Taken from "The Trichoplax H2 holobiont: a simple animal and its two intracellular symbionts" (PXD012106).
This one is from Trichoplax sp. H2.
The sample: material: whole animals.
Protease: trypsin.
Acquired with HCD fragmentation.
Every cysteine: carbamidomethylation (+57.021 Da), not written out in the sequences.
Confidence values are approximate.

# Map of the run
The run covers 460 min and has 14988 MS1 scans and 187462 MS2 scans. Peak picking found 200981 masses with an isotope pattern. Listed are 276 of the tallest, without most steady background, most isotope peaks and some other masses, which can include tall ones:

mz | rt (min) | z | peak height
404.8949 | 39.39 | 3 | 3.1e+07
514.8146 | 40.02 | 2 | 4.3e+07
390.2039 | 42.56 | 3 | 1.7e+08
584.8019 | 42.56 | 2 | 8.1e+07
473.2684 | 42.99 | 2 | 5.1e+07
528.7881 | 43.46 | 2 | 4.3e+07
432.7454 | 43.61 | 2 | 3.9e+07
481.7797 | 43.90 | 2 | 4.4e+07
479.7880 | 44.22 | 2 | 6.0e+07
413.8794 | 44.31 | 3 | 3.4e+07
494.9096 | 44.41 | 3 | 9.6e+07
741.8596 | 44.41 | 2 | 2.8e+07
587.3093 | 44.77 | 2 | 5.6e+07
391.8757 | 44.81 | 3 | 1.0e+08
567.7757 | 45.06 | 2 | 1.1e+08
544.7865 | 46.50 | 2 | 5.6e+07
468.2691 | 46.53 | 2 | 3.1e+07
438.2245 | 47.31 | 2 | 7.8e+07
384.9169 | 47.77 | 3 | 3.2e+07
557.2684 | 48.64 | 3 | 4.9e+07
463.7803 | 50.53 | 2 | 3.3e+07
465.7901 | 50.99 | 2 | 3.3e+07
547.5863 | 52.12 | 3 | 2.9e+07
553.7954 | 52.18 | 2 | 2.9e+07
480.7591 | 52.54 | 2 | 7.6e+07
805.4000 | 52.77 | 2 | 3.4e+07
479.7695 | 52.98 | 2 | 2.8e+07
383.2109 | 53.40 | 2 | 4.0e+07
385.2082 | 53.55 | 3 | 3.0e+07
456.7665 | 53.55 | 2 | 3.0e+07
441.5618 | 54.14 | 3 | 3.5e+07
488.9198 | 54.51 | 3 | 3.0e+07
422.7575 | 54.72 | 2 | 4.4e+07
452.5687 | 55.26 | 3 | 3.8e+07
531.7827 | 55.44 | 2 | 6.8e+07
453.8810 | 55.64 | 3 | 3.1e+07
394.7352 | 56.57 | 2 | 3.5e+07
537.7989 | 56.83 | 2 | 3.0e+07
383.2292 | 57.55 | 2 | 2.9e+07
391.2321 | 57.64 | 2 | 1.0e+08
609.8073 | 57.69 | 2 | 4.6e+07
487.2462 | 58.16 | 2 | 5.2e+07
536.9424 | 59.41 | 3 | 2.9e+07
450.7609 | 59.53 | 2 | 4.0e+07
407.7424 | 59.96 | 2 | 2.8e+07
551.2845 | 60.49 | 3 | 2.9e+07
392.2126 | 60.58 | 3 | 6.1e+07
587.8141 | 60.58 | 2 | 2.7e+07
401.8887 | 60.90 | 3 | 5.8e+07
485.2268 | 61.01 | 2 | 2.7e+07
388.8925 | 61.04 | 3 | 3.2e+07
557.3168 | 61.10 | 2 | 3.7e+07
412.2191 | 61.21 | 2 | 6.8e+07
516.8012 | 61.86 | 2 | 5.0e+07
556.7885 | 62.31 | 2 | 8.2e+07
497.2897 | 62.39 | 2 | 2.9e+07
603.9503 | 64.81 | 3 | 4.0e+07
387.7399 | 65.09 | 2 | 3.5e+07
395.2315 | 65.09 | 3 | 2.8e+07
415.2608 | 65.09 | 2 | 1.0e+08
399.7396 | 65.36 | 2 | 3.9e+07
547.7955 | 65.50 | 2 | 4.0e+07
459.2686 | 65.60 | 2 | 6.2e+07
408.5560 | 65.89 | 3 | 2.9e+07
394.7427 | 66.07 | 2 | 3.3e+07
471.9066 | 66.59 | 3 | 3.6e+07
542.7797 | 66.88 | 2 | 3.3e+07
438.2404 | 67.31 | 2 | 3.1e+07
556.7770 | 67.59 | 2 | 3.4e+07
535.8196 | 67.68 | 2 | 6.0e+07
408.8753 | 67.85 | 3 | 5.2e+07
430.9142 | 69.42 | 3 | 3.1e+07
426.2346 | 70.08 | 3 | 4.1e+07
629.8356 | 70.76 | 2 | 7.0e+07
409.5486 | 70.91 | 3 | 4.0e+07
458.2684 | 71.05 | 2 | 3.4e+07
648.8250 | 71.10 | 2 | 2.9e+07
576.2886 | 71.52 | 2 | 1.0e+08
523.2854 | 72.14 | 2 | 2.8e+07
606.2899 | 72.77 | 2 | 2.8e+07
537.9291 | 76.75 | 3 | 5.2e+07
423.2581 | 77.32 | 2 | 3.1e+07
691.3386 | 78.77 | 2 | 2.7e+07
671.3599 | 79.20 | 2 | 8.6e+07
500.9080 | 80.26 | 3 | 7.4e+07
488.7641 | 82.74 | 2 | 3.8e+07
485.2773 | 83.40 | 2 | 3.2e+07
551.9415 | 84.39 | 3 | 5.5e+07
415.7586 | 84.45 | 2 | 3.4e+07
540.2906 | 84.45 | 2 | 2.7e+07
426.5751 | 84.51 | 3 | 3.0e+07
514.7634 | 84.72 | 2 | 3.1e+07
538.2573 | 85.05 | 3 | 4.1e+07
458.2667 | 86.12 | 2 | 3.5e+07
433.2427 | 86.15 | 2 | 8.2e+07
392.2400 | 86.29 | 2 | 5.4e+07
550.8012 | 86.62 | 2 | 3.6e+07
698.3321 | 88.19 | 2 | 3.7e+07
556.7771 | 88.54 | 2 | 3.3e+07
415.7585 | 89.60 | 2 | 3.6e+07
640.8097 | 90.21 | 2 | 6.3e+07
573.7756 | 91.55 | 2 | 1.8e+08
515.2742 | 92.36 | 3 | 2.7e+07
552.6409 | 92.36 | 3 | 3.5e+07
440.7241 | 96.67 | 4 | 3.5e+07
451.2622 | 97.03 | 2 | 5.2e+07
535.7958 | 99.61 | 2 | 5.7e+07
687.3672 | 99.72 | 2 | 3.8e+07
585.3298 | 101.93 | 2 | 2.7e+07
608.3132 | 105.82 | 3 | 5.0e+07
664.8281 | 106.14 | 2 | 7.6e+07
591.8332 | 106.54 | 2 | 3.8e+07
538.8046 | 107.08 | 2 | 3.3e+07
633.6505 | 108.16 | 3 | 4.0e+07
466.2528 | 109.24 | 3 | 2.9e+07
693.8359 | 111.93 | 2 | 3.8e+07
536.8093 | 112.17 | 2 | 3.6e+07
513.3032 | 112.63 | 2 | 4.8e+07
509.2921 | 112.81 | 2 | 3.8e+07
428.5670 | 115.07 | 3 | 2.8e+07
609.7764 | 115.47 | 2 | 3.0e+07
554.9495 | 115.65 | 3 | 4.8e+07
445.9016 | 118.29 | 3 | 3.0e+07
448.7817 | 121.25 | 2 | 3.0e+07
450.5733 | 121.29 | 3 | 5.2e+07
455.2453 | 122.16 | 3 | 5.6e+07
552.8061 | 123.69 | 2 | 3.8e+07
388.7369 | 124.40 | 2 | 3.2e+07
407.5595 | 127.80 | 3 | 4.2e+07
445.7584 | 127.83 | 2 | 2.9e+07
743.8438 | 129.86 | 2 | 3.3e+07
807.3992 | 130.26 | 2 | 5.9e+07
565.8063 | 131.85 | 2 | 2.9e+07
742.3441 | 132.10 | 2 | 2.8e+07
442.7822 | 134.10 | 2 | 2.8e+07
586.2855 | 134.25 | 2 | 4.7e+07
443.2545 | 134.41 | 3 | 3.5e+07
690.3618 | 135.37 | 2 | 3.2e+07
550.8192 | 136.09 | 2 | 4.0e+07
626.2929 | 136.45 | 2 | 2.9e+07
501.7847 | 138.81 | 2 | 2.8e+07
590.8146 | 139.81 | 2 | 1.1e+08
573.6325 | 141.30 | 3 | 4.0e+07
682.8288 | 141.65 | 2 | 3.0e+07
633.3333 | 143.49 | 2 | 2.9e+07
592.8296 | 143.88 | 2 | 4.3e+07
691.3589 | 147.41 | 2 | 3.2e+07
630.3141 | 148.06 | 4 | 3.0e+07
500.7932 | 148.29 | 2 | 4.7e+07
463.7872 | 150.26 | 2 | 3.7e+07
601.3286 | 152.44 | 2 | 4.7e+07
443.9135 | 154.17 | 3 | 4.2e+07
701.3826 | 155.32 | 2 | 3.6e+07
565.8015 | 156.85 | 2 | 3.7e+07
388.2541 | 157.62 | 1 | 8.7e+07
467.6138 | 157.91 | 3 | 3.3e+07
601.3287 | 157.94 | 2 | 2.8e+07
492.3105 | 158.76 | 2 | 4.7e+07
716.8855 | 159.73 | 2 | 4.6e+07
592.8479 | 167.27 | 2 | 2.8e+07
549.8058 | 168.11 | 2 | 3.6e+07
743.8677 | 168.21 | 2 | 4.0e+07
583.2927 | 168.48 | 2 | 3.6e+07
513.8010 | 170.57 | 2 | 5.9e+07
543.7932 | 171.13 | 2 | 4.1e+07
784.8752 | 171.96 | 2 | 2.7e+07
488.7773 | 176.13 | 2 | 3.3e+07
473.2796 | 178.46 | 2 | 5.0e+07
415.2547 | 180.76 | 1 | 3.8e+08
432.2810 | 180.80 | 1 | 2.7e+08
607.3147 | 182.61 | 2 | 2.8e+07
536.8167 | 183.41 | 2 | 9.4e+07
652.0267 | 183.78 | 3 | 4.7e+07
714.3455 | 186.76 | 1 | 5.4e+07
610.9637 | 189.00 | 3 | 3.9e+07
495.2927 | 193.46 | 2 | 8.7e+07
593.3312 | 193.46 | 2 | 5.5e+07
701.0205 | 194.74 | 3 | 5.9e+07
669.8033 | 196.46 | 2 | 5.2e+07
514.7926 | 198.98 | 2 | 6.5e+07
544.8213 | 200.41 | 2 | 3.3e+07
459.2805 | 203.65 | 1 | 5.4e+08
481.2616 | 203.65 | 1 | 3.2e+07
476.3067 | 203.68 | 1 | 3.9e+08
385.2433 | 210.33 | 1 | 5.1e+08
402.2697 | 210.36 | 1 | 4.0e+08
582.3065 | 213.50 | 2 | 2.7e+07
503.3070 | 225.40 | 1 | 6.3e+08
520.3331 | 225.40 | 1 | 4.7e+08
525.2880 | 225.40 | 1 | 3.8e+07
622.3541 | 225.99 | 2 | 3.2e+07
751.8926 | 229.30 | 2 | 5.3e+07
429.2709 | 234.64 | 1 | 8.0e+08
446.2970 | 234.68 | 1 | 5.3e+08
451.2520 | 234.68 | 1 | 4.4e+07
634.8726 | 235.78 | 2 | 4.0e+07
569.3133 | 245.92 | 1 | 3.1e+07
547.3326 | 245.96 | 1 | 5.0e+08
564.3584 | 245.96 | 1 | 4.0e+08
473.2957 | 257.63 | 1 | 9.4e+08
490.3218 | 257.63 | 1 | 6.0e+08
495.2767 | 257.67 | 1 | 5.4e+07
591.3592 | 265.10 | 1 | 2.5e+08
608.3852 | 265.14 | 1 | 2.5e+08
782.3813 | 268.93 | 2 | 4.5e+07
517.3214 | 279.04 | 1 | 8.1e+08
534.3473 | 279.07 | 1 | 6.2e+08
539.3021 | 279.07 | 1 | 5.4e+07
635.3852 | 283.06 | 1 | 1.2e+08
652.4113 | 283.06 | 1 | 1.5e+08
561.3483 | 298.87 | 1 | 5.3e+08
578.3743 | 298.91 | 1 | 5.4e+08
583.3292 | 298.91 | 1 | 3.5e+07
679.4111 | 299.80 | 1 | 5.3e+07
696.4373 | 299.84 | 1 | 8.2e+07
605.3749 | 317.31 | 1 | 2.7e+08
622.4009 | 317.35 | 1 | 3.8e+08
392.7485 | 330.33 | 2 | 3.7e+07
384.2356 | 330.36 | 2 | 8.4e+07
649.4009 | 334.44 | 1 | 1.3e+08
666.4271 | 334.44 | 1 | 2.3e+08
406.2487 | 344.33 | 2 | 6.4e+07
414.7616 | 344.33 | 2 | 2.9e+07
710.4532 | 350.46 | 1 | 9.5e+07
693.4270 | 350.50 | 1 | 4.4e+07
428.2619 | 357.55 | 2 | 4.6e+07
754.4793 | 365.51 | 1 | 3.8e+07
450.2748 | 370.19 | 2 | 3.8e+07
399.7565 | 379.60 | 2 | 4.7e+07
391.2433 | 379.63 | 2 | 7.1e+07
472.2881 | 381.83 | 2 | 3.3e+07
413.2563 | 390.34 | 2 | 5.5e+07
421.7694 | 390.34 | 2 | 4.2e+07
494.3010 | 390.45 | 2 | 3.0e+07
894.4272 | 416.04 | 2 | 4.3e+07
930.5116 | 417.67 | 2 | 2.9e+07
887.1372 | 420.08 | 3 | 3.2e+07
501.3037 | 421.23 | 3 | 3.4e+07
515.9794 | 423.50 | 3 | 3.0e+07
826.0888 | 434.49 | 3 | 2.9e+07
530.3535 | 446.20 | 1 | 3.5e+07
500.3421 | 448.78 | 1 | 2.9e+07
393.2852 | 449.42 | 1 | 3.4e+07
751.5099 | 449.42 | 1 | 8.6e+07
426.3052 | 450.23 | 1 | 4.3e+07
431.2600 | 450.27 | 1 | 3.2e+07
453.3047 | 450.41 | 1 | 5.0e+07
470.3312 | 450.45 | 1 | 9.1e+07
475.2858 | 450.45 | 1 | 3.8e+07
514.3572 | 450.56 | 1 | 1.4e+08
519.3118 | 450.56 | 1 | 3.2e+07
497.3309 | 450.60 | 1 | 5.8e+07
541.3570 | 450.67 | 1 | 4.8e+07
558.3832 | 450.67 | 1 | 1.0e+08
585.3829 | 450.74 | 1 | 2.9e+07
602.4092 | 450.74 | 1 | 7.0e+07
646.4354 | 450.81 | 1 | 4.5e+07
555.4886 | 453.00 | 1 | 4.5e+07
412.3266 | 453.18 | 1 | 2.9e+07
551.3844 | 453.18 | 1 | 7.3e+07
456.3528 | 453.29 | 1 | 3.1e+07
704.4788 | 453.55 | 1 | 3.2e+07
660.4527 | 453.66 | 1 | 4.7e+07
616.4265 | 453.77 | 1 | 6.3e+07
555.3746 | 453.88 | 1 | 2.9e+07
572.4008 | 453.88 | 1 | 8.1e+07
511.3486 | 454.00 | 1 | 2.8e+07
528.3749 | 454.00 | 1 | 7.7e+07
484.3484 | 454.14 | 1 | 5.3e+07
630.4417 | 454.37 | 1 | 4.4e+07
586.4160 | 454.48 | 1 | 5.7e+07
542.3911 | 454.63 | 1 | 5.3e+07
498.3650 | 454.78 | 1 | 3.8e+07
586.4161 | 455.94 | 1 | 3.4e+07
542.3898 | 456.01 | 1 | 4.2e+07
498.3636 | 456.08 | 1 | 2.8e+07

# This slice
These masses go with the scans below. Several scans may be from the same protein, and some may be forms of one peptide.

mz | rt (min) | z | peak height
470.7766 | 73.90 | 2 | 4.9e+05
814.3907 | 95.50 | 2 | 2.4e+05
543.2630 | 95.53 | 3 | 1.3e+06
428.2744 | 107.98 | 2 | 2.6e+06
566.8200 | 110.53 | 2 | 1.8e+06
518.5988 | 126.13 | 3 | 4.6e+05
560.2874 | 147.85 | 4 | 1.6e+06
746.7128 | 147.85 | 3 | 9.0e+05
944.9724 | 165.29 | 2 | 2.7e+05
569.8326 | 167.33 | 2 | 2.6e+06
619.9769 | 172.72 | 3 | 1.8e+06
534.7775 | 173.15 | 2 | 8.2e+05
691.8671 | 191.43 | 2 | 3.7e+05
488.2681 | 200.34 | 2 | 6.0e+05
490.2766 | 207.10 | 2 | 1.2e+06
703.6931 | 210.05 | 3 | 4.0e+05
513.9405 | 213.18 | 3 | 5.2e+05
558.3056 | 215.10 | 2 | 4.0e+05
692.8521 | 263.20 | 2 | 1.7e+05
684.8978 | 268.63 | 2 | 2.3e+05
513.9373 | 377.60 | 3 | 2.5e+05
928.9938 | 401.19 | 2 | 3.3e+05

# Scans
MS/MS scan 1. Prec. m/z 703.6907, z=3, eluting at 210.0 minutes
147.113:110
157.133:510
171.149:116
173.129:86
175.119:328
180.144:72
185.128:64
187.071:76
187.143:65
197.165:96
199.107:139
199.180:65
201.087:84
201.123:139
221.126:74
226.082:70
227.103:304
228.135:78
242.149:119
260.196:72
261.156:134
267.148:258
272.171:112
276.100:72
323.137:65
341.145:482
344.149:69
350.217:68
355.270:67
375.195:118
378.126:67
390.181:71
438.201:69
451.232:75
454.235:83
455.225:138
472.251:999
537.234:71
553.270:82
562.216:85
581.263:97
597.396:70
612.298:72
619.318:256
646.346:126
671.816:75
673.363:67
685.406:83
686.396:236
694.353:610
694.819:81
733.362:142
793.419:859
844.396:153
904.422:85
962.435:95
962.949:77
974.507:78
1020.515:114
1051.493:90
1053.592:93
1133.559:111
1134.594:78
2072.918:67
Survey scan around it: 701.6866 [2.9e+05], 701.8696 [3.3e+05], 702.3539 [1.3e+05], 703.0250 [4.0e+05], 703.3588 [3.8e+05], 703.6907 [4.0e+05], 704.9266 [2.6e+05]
Fragment ions:
ion	m/z
y1+	147.113
y2+	261.156
y3+	375.195
y4+	472.251
y5+	619.318
y6+	733.362
y8+	974.507
b5+	581.263
b6+	694.353
b7+	793.419
b10+	1133.559
y4-NH3+	455.225
y7-NH3+	844.396
a5+	553.270
internal PEN-H2O	323.137
internal PEN	341.145
internal HLV	350.217
Candidate sequences: {"SDIQHLVPENLQNFPNNK via the M+2 peak": "very strong, 98%"}
From: EF-hand domain-containing protein (TRIADDRAFT_21712, B3RPL0, Trichoplax adhaerens)

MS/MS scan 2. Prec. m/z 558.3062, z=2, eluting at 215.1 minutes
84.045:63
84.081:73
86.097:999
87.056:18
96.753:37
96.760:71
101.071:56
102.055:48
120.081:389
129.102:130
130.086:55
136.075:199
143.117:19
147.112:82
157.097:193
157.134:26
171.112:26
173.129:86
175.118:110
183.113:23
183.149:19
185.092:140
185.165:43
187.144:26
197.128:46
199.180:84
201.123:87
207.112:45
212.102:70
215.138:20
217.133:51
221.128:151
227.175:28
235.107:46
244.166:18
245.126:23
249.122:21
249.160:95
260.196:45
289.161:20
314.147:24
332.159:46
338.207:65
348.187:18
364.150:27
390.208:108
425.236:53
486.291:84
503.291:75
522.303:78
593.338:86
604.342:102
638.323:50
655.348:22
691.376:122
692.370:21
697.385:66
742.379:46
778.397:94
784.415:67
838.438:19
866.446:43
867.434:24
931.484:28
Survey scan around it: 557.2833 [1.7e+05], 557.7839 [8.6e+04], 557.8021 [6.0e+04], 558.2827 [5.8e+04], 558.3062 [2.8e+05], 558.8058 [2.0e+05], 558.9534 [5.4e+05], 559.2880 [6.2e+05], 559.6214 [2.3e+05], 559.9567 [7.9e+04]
Fragment ions:
ion	m/z
y1+	175.118
y2+	289.161
y3+	390.208
y4+	503.291
y5+	604.342
y6+	691.376
y7+	778.397
b3+	338.207
b4+	425.236
b2-H2O+	207.112
a1+	84.045
a2+	197.128
imm. L/I	86.097
imm. N	87.056
imm. Q	101.071
Candidate sequences: {"[Gln->pyro-Glu]-QILSSTLTNR": "very strong, 99%"}
From: EF-hand domain-containing protein (TRIADDRAFT_21712, B3RPL0, Trichoplax adhaerens)

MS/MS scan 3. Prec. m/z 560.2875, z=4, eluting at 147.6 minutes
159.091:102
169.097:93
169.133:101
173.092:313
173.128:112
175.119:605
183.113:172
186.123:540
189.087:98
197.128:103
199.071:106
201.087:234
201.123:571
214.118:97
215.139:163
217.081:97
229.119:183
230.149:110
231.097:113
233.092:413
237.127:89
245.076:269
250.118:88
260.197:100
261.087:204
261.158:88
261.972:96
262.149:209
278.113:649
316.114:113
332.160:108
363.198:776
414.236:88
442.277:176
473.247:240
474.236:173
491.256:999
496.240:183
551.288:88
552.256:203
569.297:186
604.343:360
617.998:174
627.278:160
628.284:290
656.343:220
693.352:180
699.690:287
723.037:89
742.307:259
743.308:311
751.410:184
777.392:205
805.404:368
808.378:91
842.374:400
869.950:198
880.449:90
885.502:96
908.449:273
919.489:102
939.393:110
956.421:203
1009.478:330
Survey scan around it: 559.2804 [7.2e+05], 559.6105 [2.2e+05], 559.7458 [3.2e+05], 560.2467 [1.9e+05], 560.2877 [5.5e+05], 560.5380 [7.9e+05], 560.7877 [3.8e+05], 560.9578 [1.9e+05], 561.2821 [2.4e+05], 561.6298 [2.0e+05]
Fragment ions:
ion	m/z
y1+	175.119
y2+	262.149
y3+	363.198
y4+	491.256
y5+	604.343
y6+	751.410
y7+	880.449
y9++	569.297
y13++	777.392
y15++	869.950
y16+++	617.998
y17+++	656.343
y19+++	723.037
y4-H2O+	473.247
y4-NH3+	474.236
y4-H2O++	237.127
y8-H2O++	496.240
internal AED	316.114
internal DLGK	414.236
Candidate sequences: {"AAEDLGKDSITKEEFLQTSR": "very strong, 99%"}
From: EF-hand domain-containing protein (TRIADDRAFT_21712, B3RPL0, Trichoplax adhaerens)

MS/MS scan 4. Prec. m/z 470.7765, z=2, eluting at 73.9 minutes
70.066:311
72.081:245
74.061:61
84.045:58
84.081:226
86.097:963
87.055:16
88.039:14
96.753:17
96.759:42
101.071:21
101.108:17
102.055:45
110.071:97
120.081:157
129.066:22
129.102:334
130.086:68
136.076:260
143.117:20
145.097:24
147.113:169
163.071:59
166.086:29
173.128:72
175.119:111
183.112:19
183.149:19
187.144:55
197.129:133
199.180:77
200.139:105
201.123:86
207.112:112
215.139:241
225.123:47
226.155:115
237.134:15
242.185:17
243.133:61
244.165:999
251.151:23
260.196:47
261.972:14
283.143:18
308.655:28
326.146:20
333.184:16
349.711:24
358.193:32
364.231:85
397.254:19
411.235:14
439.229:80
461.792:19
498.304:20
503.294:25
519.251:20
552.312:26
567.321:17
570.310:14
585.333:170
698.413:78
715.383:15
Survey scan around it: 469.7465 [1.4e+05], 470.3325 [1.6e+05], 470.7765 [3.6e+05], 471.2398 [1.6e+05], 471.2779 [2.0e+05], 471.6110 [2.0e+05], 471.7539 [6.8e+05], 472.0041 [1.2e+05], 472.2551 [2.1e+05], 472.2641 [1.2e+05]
Fragment ions:
ion	m/z
y1+	147.113
y2+	260.196
y3+	397.254
y4+	498.304
y5+	585.333
y6+	698.413
y6++	349.711
b2+	243.133
y1-H2O+	129.102
y1-NH3+	130.086
y2-H2O+	242.185
y5-H2O+	567.321
b2-H2O+	225.123
a1+	102.055
a2+	215.139
internal STH	326.146
internal LSTH	439.229
imm. T	74.061
imm. E-H2O	84.045
imm. K-NH3	84.081
imm. L/I	86.097
imm. K	101.108
imm. H	110.071
Candidate sequences: {"ELLSTHIK": "very strong, 99%"}
From: EF-hand domain-containing protein (TRIADDRAFT_21712, B3RPL0, Trichoplax adhaerens)

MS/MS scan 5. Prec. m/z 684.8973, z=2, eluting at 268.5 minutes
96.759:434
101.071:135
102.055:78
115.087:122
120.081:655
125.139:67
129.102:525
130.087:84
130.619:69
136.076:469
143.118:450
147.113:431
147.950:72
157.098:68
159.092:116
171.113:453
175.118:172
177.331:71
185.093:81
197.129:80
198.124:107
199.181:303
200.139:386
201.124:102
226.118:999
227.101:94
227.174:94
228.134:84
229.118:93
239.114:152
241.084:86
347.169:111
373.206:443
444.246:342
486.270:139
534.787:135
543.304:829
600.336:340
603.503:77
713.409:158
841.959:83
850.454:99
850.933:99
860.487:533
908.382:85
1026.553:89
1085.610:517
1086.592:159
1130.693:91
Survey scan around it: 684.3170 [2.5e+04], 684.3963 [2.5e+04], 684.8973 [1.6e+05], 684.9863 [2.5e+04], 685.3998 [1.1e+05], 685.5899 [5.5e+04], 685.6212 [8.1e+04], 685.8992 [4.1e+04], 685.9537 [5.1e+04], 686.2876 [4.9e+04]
Fragment ions:
ion	m/z
y1+	147.113
y3+	373.206
y4+	444.246
y5+	543.304
y6+	600.336
y7+	713.409
y8+	860.487
y10+	1085.610
b2+	171.113
y1-H2O+	129.102
y1-NH3+	130.087
y9-NH3++	486.270
y10-NH3++	534.787
a2+	143.118
internal GV	157.098
internal PQ-CO	198.124
internal LL-CO	199.181
internal PQ	226.118
internal PE	227.101
internal LL	227.174
internal GVA	228.134
imm. Q	101.071
imm. E	102.055
imm. F	120.081
Candidate sequences: {"GLLPQFIGVAPEK": "very strong, 99%"}
From: EF-hand domain-containing protein (TRIADDRAFT_21712, B3RPL0, Trichoplax adhaerens)

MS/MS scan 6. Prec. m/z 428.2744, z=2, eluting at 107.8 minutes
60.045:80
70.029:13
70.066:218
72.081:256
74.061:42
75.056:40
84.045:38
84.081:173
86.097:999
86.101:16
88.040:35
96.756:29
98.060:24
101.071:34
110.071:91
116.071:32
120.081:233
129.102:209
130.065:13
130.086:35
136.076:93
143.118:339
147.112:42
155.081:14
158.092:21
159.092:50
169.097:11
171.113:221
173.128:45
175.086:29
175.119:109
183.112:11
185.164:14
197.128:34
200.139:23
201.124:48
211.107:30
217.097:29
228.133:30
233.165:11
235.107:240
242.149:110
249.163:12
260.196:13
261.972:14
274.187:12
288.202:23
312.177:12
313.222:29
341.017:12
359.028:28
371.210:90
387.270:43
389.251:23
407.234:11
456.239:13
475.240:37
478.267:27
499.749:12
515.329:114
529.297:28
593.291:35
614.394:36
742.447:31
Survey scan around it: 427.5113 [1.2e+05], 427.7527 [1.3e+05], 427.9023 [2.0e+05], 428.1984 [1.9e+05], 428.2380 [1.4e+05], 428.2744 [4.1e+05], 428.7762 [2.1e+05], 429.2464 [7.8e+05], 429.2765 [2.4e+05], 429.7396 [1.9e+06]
Fragment ions:
ion	m/z
y1+	175.119
y2+	288.202
y3+	387.270
y4+	515.329
y5+	614.394
b2+	171.113
b3+	242.149
y1-NH3+	158.092
a2+	143.118
internal VQ-CO	200.139
internal VQ	228.133
imm. V	72.081
imm. Q-NH3	84.045
imm. L/I	86.097
imm. Q	101.071
Candidate sequences: {"LGAVQVIR": "very strong, 99%"}
From: EF-hand domain-containing protein (TRIADDRAFT_21712, B3RPL0, Trichoplax adhaerens)

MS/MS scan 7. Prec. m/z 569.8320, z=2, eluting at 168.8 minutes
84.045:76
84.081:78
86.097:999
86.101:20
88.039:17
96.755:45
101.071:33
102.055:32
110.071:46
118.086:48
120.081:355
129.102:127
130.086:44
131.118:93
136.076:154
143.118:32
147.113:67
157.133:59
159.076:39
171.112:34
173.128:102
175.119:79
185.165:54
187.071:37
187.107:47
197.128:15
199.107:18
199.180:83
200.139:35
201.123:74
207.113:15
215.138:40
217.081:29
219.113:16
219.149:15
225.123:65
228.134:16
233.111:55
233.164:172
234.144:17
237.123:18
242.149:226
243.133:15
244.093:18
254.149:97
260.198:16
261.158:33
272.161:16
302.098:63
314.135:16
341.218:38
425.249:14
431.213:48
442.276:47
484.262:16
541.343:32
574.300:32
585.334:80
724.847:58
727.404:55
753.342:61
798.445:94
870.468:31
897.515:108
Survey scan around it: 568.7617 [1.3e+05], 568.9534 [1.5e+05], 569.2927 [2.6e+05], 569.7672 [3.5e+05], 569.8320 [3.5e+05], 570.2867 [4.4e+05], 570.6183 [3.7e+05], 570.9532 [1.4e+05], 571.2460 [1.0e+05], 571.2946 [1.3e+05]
Fragment ions:
ion	m/z
y1+	175.119
y4+	442.276
y5+	541.343
y7+	727.404
y8+	798.445
y9+	897.515
b2+	242.149
b3+	341.218
y4-NH3+	425.249
b2-NH3+	225.123
internal VAG	228.134
internal VPG	254.149
imm. E-H2O	84.045
imm. L/I	86.097
imm. Q	101.071
imm. E	102.055
Candidate sequences: {"LQVAGEVPGLR": "very strong, 99%"}
From: EF-hand domain-containing protein (TRIADDRAFT_21712, B3RPL0, Trichoplax adhaerens)

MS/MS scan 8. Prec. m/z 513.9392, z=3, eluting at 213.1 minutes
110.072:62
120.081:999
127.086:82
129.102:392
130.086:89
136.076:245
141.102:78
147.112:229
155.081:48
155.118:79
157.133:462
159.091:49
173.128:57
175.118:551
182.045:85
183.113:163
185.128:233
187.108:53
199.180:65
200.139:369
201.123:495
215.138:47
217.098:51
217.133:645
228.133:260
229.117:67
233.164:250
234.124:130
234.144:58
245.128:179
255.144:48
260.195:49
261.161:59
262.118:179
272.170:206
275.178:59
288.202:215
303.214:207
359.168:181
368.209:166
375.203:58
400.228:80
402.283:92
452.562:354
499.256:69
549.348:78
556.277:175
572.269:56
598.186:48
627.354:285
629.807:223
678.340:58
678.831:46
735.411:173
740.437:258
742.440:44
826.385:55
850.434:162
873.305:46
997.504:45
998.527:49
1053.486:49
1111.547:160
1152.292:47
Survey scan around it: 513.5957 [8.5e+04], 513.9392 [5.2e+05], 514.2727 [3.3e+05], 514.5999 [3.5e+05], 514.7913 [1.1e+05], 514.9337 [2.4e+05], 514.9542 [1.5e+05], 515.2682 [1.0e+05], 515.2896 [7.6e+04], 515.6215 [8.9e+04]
Fragment ions:
ion	m/z
y1+	175.118
y2+	303.214
y3+	402.283
y4+	549.348
y4++	275.178
y6+	735.411
y6++	368.209
y7+	850.434
y8+	997.504
y8++	499.256
y9+	1111.547
y9++	556.277
y10++	629.807
y11++	678.340
y11+++	452.562
b2+	185.128
a2+	157.133
internal PFN	359.168
imm. F	120.081
Candidate sequences: {"IAPFNFDGEFVKR": "very strong, 99%"}
From: EF-hand domain-containing protein (TRIADDRAFT_21712, B3RPL0, Trichoplax adhaerens)

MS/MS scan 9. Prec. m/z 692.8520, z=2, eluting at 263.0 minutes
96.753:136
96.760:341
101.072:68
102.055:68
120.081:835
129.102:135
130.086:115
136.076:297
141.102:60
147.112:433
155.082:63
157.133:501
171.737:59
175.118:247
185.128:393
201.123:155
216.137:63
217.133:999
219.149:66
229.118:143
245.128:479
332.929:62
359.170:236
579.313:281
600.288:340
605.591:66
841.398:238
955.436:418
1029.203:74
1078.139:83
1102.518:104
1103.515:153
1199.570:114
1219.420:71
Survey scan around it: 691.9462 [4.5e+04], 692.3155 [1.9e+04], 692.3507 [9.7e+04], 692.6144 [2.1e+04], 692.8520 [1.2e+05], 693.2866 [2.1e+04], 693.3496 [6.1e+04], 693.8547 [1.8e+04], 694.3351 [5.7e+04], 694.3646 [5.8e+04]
Fragment ions:
ion	m/z
y1+	147.112
y5+	579.313
y7+	841.398
y9+	1102.518
y10+	1199.570
y10++	600.288
b2+	185.128
y1-H2O+	129.102
y1-NH3+	130.086
a2+	157.133
internal PF-CO	217.133
internal PF	245.128
internal PFN	359.170
imm. E	102.055
imm. F	120.081
y9+ isotope	1103.515
Candidate sequences: {"IAPFNFDGEFVK via the M+1 peak": "very strong, 99%"}
From: EF-hand domain-containing protein (TRIADDRAFT_21712, B3RPL0, Trichoplax adhaerens)

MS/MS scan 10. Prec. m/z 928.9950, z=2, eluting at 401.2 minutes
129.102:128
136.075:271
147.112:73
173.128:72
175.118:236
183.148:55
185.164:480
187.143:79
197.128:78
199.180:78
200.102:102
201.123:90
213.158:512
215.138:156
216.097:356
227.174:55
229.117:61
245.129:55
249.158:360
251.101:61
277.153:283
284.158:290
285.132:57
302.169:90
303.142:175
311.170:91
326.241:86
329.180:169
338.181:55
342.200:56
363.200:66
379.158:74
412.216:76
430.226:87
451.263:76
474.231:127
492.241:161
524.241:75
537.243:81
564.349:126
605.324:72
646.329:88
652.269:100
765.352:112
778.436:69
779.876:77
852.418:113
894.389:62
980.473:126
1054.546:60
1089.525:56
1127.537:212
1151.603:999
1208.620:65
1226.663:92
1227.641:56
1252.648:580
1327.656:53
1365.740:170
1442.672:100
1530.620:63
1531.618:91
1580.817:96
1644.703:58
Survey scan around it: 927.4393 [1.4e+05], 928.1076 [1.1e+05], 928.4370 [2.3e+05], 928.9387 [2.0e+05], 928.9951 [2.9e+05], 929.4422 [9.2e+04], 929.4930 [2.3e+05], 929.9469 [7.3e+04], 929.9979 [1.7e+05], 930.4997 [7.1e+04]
Fragment ions:
ion	m/z
y1+	175.118
y2+	338.181
y3+	451.263
y4+	564.349
y6+	778.436
y8+	1054.546
y9+	1151.603
y10+	1252.648
y11+	1365.740
y13+	1580.817
b2+	277.153
b4+	492.241
b5+	605.324
b4-H2O+	474.231
a2+	249.158
internal IT-CO	187.143
internal IT-H2O	197.128
internal IL-CO	199.180
internal EV-CO	201.123
internal IT	215.138
internal SQ	216.097
internal IL	227.174
internal EV	229.117
internal PF	245.129
internal YS	251.101
internal SQI-H2O	311.170
internal SQI	329.180
internal DIL	342.200
internal YSQ	379.158
internal SQIT	430.226
imm. Y	136.075
Candidate sequences: {"LYSQITPFEVDILYR": "very strong, 99%"}
From: EF-hand domain-containing protein (TRIADDRAFT_21712, B3RPL0, Trichoplax adhaerens)

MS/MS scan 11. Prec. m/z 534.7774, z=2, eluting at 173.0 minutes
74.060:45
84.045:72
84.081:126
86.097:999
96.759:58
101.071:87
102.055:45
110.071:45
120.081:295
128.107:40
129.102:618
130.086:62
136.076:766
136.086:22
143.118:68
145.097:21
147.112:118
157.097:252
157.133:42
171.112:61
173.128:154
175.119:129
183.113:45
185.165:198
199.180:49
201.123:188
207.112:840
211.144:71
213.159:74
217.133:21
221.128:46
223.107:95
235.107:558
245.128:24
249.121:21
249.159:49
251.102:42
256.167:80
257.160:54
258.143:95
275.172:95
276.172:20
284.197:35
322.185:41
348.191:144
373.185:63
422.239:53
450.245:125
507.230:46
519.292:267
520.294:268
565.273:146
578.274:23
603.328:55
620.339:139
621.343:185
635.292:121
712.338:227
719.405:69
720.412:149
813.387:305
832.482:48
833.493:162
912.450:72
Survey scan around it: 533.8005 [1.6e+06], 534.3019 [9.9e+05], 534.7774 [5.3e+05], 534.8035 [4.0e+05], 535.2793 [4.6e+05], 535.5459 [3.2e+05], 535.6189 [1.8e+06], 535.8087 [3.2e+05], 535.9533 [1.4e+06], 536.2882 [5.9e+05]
Fragment ions:
ion	m/z
y1+	175.119
y2+	322.185
y3+	450.245
y4+	565.273
y5+	712.338
y6+	813.387
y7+	912.450
b2+	157.097
b3+	256.167
a2+	129.102
imm. T	74.060
imm. Q-NH3	84.045
imm. Q	101.071
imm. F	120.081
Candidate sequences: {"GVVTFDQFR": "very strong, 99%"}
From: EF-hand domain-containing protein (TRIADDRAFT_21712, B3RPL0, Trichoplax adhaerens)
Another precursor seems to contribute: AYLVTPFQK, 2+, precursor 533.80. Ions: y1+ 147.112, b2+ 235.107, y2+ 275.172, b3+ 348.191, y3+ 422.239, y4+ 519.292, y5+ 620.339, y6+ 719.405

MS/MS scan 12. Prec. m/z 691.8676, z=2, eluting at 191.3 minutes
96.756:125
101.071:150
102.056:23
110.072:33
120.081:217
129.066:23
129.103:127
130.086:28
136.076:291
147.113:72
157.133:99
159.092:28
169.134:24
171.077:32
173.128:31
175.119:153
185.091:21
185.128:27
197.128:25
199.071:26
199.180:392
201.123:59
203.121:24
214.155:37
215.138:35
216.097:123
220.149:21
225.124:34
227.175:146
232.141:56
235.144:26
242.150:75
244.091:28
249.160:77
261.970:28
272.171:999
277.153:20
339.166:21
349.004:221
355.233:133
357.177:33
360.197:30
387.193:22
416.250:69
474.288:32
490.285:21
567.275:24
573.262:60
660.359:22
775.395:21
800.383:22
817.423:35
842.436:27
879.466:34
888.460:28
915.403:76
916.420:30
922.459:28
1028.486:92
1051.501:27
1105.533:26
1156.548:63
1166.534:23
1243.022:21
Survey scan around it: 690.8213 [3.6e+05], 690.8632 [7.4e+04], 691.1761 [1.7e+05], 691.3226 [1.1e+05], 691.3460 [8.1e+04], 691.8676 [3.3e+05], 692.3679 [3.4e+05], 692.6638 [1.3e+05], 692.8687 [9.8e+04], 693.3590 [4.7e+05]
Fragment ions:
ion	m/z
y1+	175.119
y2+	272.171
y3+	387.193
y5+	573.262
y7+	800.383
y8+	915.403
y9+	1028.486
y10+	1156.548
b2+	227.175
b3+	355.233
a2+	199.180
internal LA-CO	157.133
internal LA	185.128
internal IQ-CO	214.155
internal IQ	242.150
internal QLD	357.177
imm. Q	101.071
Candidate sequences: {"IIQLDNLADDPR": "very strong, 99%"}
From: Uncharacterized protein (TRIADDRAFT_23229, B3RQP6, Trichoplax adhaerens)

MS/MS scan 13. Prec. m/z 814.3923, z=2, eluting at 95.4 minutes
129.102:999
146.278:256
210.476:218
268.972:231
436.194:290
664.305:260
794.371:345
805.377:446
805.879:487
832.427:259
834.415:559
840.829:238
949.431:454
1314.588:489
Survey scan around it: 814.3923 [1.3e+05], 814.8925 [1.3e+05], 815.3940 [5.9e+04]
Fragment ions:
ion	m/z
y3+	436.194
y5+	664.305
y7+	834.415
y8+	949.431
y11+	1314.588
b7+	794.371
parent-H2O++	805.377
parent-NH3++	805.879
Candidate sequences: {"KGQTTYDGIIDCTR": "strong, 90%"}
From: EF-hand domain-containing protein (TRIADDRAFT_21712, B3RPL0, Trichoplax adhaerens)

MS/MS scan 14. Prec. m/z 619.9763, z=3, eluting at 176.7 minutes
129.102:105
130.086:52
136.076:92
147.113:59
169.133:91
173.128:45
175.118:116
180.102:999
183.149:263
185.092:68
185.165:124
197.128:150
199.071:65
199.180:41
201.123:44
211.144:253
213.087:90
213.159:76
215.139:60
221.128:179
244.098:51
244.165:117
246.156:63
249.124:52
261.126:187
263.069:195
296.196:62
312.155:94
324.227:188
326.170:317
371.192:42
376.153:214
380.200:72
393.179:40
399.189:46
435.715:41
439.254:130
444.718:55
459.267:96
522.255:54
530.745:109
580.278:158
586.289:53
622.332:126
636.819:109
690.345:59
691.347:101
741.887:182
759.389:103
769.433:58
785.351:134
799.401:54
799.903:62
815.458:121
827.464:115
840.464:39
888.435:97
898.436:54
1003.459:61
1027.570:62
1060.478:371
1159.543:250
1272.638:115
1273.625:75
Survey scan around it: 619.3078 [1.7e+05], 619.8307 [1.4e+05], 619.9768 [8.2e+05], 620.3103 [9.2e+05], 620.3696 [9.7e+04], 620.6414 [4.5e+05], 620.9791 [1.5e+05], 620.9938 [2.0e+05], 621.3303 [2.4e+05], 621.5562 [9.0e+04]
Fragment ions: nothing assigned
Candidate sequences: no reliable match

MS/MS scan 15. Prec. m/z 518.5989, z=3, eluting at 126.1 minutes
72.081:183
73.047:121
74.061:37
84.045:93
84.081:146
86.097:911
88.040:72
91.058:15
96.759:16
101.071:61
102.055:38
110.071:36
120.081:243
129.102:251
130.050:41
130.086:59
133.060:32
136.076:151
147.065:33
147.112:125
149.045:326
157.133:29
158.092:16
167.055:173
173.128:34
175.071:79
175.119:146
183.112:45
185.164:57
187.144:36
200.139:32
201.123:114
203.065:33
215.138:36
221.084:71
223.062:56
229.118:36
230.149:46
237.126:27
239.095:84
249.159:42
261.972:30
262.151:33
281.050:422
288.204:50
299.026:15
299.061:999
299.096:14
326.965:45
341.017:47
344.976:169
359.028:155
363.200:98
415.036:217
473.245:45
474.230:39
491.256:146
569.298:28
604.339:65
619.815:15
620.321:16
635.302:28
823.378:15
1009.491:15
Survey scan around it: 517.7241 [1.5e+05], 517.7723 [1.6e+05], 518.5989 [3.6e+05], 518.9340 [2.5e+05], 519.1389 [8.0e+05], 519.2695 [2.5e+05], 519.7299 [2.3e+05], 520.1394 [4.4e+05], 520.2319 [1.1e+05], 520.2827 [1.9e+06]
Against scan 3, the neutral mass is about 684.35 Da lighter. Shared peaks include that scan's y1+, y2+, y3+, y4+, y5+ and y9++.
Fragment ions:
ion	m/z
y1+	175.119
y2+	262.151
y3+	363.200
y4+	491.256
y5+	604.339
y8+	1009.491
y9++	569.298
y10++	619.815
b2+	203.065
y1-NH3+	158.092
y4-H2O+	473.245
y4-NH3+	474.230
y4-H2O++	237.126
a1+	88.040
a2+	175.071
imm. T	74.061
imm. E-H2O	84.045
imm. K-NH3	84.081
imm. L/I	86.097
imm. Q	101.071
imm. E	102.055
imm. F	120.081
y10++ isotope	620.321
Candidate sequences: {"DSITKEEFLQTSR": "very strong, 99%"}
From: EF-hand domain-containing protein (TRIADDRAFT_21712, B3RPL0, Trichoplax adhaerens)

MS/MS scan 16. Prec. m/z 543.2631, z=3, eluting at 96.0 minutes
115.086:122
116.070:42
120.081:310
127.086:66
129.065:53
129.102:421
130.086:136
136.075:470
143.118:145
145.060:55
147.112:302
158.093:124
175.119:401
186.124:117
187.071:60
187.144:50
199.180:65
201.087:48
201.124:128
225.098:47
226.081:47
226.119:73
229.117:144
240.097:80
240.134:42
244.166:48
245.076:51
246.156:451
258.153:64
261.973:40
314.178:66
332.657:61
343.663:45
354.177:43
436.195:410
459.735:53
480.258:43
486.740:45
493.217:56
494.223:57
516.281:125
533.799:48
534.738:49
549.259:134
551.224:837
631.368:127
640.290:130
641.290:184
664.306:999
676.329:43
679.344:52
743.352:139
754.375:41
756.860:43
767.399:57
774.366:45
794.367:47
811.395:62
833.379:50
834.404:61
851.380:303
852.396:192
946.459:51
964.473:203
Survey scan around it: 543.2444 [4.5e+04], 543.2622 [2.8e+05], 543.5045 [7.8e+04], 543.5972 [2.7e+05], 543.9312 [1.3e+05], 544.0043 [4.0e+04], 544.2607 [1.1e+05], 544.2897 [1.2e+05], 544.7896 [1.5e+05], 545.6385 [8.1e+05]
The same neutral mass as scan 13, in a different charge state. Recurring here: that scan's b7+, y3+, y5+ and y7+.
Fragment ions:
ion	m/z
y1+	175.119
y3+	436.195
y4+	551.224
y5+	664.306
y5++	332.657
y7+	834.404
b2+	186.124
b3+	314.178
b5+	516.281
b6+	679.344
b7+	794.367
b8+	851.380
b9+	964.473
y1-NH3+	158.093
y2-H2O+	258.153
b8-H2O+	833.379
b9-H2O+	946.459
internal ID-CO	201.124
internal ID	229.117
internal QTTY	494.223
imm. Y	136.075
Candidate sequences: {"KGQTTYDGIIDCTR": "very strong, 99%"}
From: EF-hand domain-containing protein (TRIADDRAFT_21712, B3RPL0, Trichoplax adhaerens)

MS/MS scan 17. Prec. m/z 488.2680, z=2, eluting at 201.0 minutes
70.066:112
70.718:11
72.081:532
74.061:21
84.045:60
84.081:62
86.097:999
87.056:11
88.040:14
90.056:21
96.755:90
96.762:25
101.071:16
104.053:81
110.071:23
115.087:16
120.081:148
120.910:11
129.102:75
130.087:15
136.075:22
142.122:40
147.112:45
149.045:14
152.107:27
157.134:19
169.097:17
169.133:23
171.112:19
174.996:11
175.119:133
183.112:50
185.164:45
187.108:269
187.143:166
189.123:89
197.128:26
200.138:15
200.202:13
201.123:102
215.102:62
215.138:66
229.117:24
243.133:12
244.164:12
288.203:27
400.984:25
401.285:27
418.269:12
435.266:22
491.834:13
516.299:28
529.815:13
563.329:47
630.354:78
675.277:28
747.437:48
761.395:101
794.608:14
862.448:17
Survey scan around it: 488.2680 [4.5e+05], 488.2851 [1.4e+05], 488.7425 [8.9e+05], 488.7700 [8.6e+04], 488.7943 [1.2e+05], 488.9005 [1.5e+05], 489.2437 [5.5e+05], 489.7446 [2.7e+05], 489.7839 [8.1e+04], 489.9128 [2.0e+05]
Fragment ions:
ion	m/z
y1+	175.119
y2+	288.203
y3+	401.285
y5+	630.354
y6+	761.395
y7+	862.448
b2+	215.138
b2-H2O+	197.128
a2+	187.143
internal DL-CO	201.123
internal DL	229.117
imm. T	74.061
imm. L/I	86.097
imm. N	87.056
imm. D	88.040
imm. M	104.053
Candidate sequences: {"LTMNDLLR": "very strong, 99%"}
From: EF-hand domain-containing protein (TRIADDRAFT_21712, B3RPL0, Trichoplax adhaerens)

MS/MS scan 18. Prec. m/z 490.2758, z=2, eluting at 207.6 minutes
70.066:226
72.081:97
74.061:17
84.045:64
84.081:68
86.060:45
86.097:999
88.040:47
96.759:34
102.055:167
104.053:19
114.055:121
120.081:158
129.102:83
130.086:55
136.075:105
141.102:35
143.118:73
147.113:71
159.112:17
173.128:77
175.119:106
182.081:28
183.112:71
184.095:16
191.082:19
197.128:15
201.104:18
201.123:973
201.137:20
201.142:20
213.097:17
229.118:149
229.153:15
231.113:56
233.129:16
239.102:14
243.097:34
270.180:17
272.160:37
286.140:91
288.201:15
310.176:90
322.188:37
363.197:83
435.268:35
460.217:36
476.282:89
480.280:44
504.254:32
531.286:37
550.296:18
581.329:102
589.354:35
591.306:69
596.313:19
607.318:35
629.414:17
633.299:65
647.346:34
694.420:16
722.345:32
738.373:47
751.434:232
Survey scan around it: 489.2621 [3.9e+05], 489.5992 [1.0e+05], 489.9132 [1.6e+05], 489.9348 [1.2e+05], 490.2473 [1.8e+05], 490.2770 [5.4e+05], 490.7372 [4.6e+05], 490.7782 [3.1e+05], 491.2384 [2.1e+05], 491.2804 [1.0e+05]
Fragment ions:
ion	m/z
y1+	147.113
y2+	310.176
y4+	480.280
y5+	581.329
y7+	751.434
b2+	229.118
b3+	286.140
y1-H2O+	129.102
y1-NH3+	130.086
a1+	88.040
a2+	201.123
internal GLT	272.160
imm. T	74.061
imm. K-NH3	84.081
imm. L/I	86.097
imm. Y	136.075
Candidate sequences: {"DLGLTGLYK": "very strong, 99%"}
From: EF-hand domain-containing protein (TRIADDRAFT_21712, B3RPL0, Trichoplax adhaerens)

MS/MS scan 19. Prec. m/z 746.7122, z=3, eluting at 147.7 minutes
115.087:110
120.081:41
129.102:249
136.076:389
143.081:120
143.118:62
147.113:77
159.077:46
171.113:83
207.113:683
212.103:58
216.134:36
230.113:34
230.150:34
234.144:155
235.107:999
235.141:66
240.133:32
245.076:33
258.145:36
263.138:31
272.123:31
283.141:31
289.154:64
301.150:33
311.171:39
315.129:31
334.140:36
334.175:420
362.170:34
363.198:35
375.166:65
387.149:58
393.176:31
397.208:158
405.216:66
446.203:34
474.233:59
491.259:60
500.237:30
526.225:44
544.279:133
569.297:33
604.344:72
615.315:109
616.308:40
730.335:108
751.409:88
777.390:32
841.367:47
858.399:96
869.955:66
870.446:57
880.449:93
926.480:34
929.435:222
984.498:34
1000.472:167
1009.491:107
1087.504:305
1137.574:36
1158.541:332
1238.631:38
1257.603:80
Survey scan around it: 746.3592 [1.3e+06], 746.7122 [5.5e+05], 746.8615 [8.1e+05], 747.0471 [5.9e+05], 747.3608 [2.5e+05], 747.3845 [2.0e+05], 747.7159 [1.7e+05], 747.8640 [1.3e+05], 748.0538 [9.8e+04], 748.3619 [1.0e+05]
The same neutral mass as scan 3, in a different charge state and at about the same time. The peaks in common include scan 3's y3+, y4+, y5+, y6+, y7+, y9++, y13++ and y15++.
Fragment ions:
ion	m/z
y3+	363.198
y4+	491.259
y5+	604.344
y6+	751.409
y7+	880.449
y8+	1009.491
y9+	1137.574
y9++	569.297
y10+	1238.631
y13++	777.390
y15++	869.955
y16++	926.480
b2+	143.081
b3+	272.123
b4+	387.149
b5+	500.237
b12++	615.315
y4-NH3+	474.233
b7-H2O++	334.175
a2+	115.087
internal GKD	301.150
imm. F	120.081
Candidate sequences: {"AAEDLGKDSITKEEFLQTSR": "very strong, 99%"}
From: EF-hand domain-containing protein (TRIADDRAFT_21712, B3RPL0, Trichoplax adhaerens)
Another precursor seems to contribute: AYVASAAQDAFYSK, 2+, precursor 746.36. Ions: y1+ 147.113, y2+ 234.144, b2+ 235.107, y3+ 397.208, y4+ 544.279, y6+ 730.335, y7+ 858.399, y8+ 929.435, y9+ 1000.472, y10+ 1087.504, y11+ 1158.541, y12+ 1257.603

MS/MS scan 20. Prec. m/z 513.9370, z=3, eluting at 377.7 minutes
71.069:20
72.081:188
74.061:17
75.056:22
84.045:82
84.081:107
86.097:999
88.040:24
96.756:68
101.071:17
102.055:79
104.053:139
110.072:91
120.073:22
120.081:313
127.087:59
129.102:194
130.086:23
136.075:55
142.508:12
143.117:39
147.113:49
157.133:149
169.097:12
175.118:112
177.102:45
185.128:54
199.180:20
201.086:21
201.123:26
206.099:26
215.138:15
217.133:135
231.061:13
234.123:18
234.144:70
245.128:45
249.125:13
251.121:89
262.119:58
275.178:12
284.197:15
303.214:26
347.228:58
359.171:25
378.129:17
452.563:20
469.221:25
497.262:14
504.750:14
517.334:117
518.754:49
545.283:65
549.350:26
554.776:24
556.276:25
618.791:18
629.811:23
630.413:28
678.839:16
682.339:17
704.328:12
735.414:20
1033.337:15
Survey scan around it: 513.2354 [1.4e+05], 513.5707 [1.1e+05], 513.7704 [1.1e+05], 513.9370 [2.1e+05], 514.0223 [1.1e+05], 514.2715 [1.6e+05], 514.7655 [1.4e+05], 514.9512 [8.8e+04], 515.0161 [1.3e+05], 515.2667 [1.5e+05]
The same precursor as scan 8, but 165 min later. Shared peaks include that scan's y1+, y2+, y4+, y4++, y6+, y9++, y10++ and y11+++.
Fragment ions:
ion	m/z
y1+	175.118
y2+	303.214
y4+	549.350
y4++	275.178
y6+	735.414
y9++	556.276
y10++	629.811
y11+++	452.563
b2+	185.128
a2+	157.133
internal AP	169.097
internal PF-CO	217.133
internal FN-CO	234.123
internal PF	245.128
internal FN	262.119
internal PFN	359.171
imm. V	72.081
imm. E-H2O	84.045
imm. K-NH3	84.081
imm. L/I	86.097
imm. D	88.040
imm. E	102.055
imm. F	120.081
Candidate sequences: {"IAPFNFDGEFVKR": "very strong, 99%"}
From: EF-hand domain-containing protein (TRIADDRAFT_21712, B3RPL0, Trichoplax adhaerens)

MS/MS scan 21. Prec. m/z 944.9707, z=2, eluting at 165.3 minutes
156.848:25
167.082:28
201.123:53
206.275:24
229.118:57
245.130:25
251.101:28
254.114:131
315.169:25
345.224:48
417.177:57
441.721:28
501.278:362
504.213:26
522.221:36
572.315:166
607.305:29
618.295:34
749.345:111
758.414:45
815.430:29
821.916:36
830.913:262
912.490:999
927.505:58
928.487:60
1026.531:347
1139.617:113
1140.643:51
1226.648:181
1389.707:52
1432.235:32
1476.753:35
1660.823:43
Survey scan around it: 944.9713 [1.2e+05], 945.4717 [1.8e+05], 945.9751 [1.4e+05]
Fragment ions:
ion	m/z
y4+	501.278
y5+	572.315
y7+	758.414
y8+	815.430
y9+	912.490
y10+	1026.531
y11+	1139.617
y12+	1226.648
y13+	1389.707
y14+	1476.753
y16+	1660.823
y16++	830.913
b2+	229.118
y16-H2O++	821.916
a2+	201.123
internal SY	251.101
internal SLN	315.169
internal PSSYS	522.221
Candidate sequences: {"VEPSSYSLNPGSVAPQTR": "very strong, 99%"}
From: G-protein coupled receptors family 1 profile domain-containing protein (TRIADDRAFT_54513, B3RS90, Trichoplax adhaerens)

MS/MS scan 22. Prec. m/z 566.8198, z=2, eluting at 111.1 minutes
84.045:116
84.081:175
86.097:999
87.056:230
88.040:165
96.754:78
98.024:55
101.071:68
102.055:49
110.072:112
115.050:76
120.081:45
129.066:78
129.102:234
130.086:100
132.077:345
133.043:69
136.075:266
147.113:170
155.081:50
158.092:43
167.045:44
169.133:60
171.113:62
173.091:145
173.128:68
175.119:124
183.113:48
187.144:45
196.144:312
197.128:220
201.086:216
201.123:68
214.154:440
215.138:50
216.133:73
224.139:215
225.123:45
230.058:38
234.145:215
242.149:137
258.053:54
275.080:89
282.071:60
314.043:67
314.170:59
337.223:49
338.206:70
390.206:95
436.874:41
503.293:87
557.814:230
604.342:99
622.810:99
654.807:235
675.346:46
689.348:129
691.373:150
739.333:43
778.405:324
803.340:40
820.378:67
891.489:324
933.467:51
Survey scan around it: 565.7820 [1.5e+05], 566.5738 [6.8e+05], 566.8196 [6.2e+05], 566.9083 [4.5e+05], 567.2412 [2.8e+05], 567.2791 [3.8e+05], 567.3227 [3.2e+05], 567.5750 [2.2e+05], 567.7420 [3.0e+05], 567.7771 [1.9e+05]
Relative to scan 2, this peptide measures about 17.03 Da heavier. Recurring here: that scan's y1+, y3+, y4+, y5+, y6+ and y7+.
Fragment ions:
ion	m/z
y1+	175.119
y3+	390.206
y4+	503.293
y5+	604.342
y6+	691.373
y7+	778.405
y8+	891.489
b2+	242.149
y1-NH3+	158.092
b2-H2O+	224.139
b2-NH3+	225.123
b3-H2O+	337.223
b3-NH3+	338.206
a1+	101.071
a2+	214.154
parent-H2O++	557.814
internal LS-CO	173.128
internal LS-H2O	183.113
internal TL-CO	187.144
internal TL-H2O	197.128
internal LS	201.123
internal TL	215.138
imm. Q-NH3	84.045
imm. L/I	86.097
imm. N	87.056
Candidate sequences: {"QILSSTLTNR": "very strong, 99%"}
From: EF-hand domain-containing protein (TRIADDRAFT_21712, B3RPL0, Trichoplax adhaerens)

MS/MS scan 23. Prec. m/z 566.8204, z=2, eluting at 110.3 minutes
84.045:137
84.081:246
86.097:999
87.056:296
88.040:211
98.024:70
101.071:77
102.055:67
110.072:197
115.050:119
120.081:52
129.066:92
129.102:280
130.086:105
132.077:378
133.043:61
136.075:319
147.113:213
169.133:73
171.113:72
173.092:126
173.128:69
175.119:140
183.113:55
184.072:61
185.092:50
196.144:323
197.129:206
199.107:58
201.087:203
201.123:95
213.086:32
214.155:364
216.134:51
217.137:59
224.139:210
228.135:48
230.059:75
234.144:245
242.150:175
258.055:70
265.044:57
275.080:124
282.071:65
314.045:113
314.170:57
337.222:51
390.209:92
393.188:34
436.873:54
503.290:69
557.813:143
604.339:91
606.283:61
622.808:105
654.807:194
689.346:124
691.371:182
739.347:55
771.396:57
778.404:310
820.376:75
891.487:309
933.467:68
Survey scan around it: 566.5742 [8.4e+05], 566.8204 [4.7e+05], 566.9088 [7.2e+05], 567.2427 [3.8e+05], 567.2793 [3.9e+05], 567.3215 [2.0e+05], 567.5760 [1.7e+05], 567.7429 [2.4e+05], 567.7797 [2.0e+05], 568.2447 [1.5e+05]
The same precursor as scan 22. Recurring here: scan 22's b2+, y1+, y3+, y4+, y5+, y6+, y7+ and y8+.
Fragment ions:
ion	m/z
y1+	175.119
y3+	390.209
y4+	503.290
y5+	604.339
y6+	691.371
y7+	778.404
y8+	891.487
b2+	242.150
b2-H2O+	224.139
b3-H2O+	337.222
a1+	101.071
a2+	214.155
parent-H2O++	557.813
imm. Q-NH3	84.045
imm. L/I	86.097
imm. N	87.056
Candidate sequences: {"QILSSTLTNR": "very strong, 99%"}
From: EF-hand domain-containing protein (TRIADDRAFT_21712, B3RPL0, Trichoplax adhaerens)

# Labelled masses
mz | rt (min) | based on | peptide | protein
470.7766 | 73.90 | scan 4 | ELLSTHIK | EF-hand domain-containing protein (B3RPL0)
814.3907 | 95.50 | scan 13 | KGQTTYDGIIDCTR | EF-hand domain-containing protein (B3RPL0)
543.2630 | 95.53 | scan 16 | KGQTTYDGIIDCTR | EF-hand domain-containing protein (B3RPL0)
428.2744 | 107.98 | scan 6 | LGAVQVIR | EF-hand domain-containing protein (B3RPL0)
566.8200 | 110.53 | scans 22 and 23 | QILSSTLTNR | EF-hand domain-containing protein (B3RPL0)
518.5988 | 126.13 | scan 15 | DSITKEEFLQTSR | EF-hand domain-containing protein (B3RPL0)
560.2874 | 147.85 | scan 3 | AAEDLGKDSITKEEFLQTSR | EF-hand domain-containing protein (B3RPL0)
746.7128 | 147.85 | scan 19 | AAEDLGKDSITKEEFLQTSR | EF-hand domain-containing protein (B3RPL0)
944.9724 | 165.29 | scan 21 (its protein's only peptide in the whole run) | VEPSSYSLNPGSVAPQTR | G-protein coupled receptors family 1 profile domain-containing protein (B3RS90) (rests on one peptide)
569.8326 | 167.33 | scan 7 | LQVAGEVPGLR | EF-hand domain-containing protein (B3RPL0)
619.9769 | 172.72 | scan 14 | no label | -
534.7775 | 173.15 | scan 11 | GVVTFDQFR | EF-hand domain-containing protein (B3RPL0)
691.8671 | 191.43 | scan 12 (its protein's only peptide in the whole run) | IIQLDNLADDPR | Uncharacterized protein (B3RQP6) (rests on one peptide)
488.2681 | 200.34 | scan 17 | LTMNDLLR | EF-hand domain-containing protein (B3RPL0)
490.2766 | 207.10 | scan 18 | DLGLTGLYK | EF-hand domain-containing protein (B3RPL0)
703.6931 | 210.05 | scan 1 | SDIQHLVPENLQNFPNNK via the M+2 peak | EF-hand domain-containing protein (B3RPL0)
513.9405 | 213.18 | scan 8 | IAPFNFDGEFVKR | EF-hand domain-containing protein (B3RPL0)
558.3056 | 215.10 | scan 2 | [Gln->pyro-Glu]-QILSSTLTNR | EF-hand domain-containing protein (B3RPL0)
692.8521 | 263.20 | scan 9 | IAPFNFDGEFVK via the M+1 peak | EF-hand domain-containing protein (B3RPL0)
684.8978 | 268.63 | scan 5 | GLLPQFIGVAPEK | EF-hand domain-containing protein (B3RPL0)
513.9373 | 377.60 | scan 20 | IAPFNFDGEFVKR | EF-hand domain-containing protein (B3RPL0)
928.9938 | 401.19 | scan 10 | LYSQITPFEVDILYR | EF-hand domain-containing protein (B3RPL0)

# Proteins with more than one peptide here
- Scans 1, 2, 3, 4, 5, 6, 7, 8, 9, 10, 11, 13, 15, 16, 17, 18, 19, 20, 22 and 23: 15 peptides of EF-hand domain-containing protein (TRIADDRAFT_21712, B3RPL0, Trichoplax adhaerens). These scans cover residues 79-110, 167-174, 214-248, 262-279, 364-376, 380-387, 427-454 and 524-537 of its 642 residues.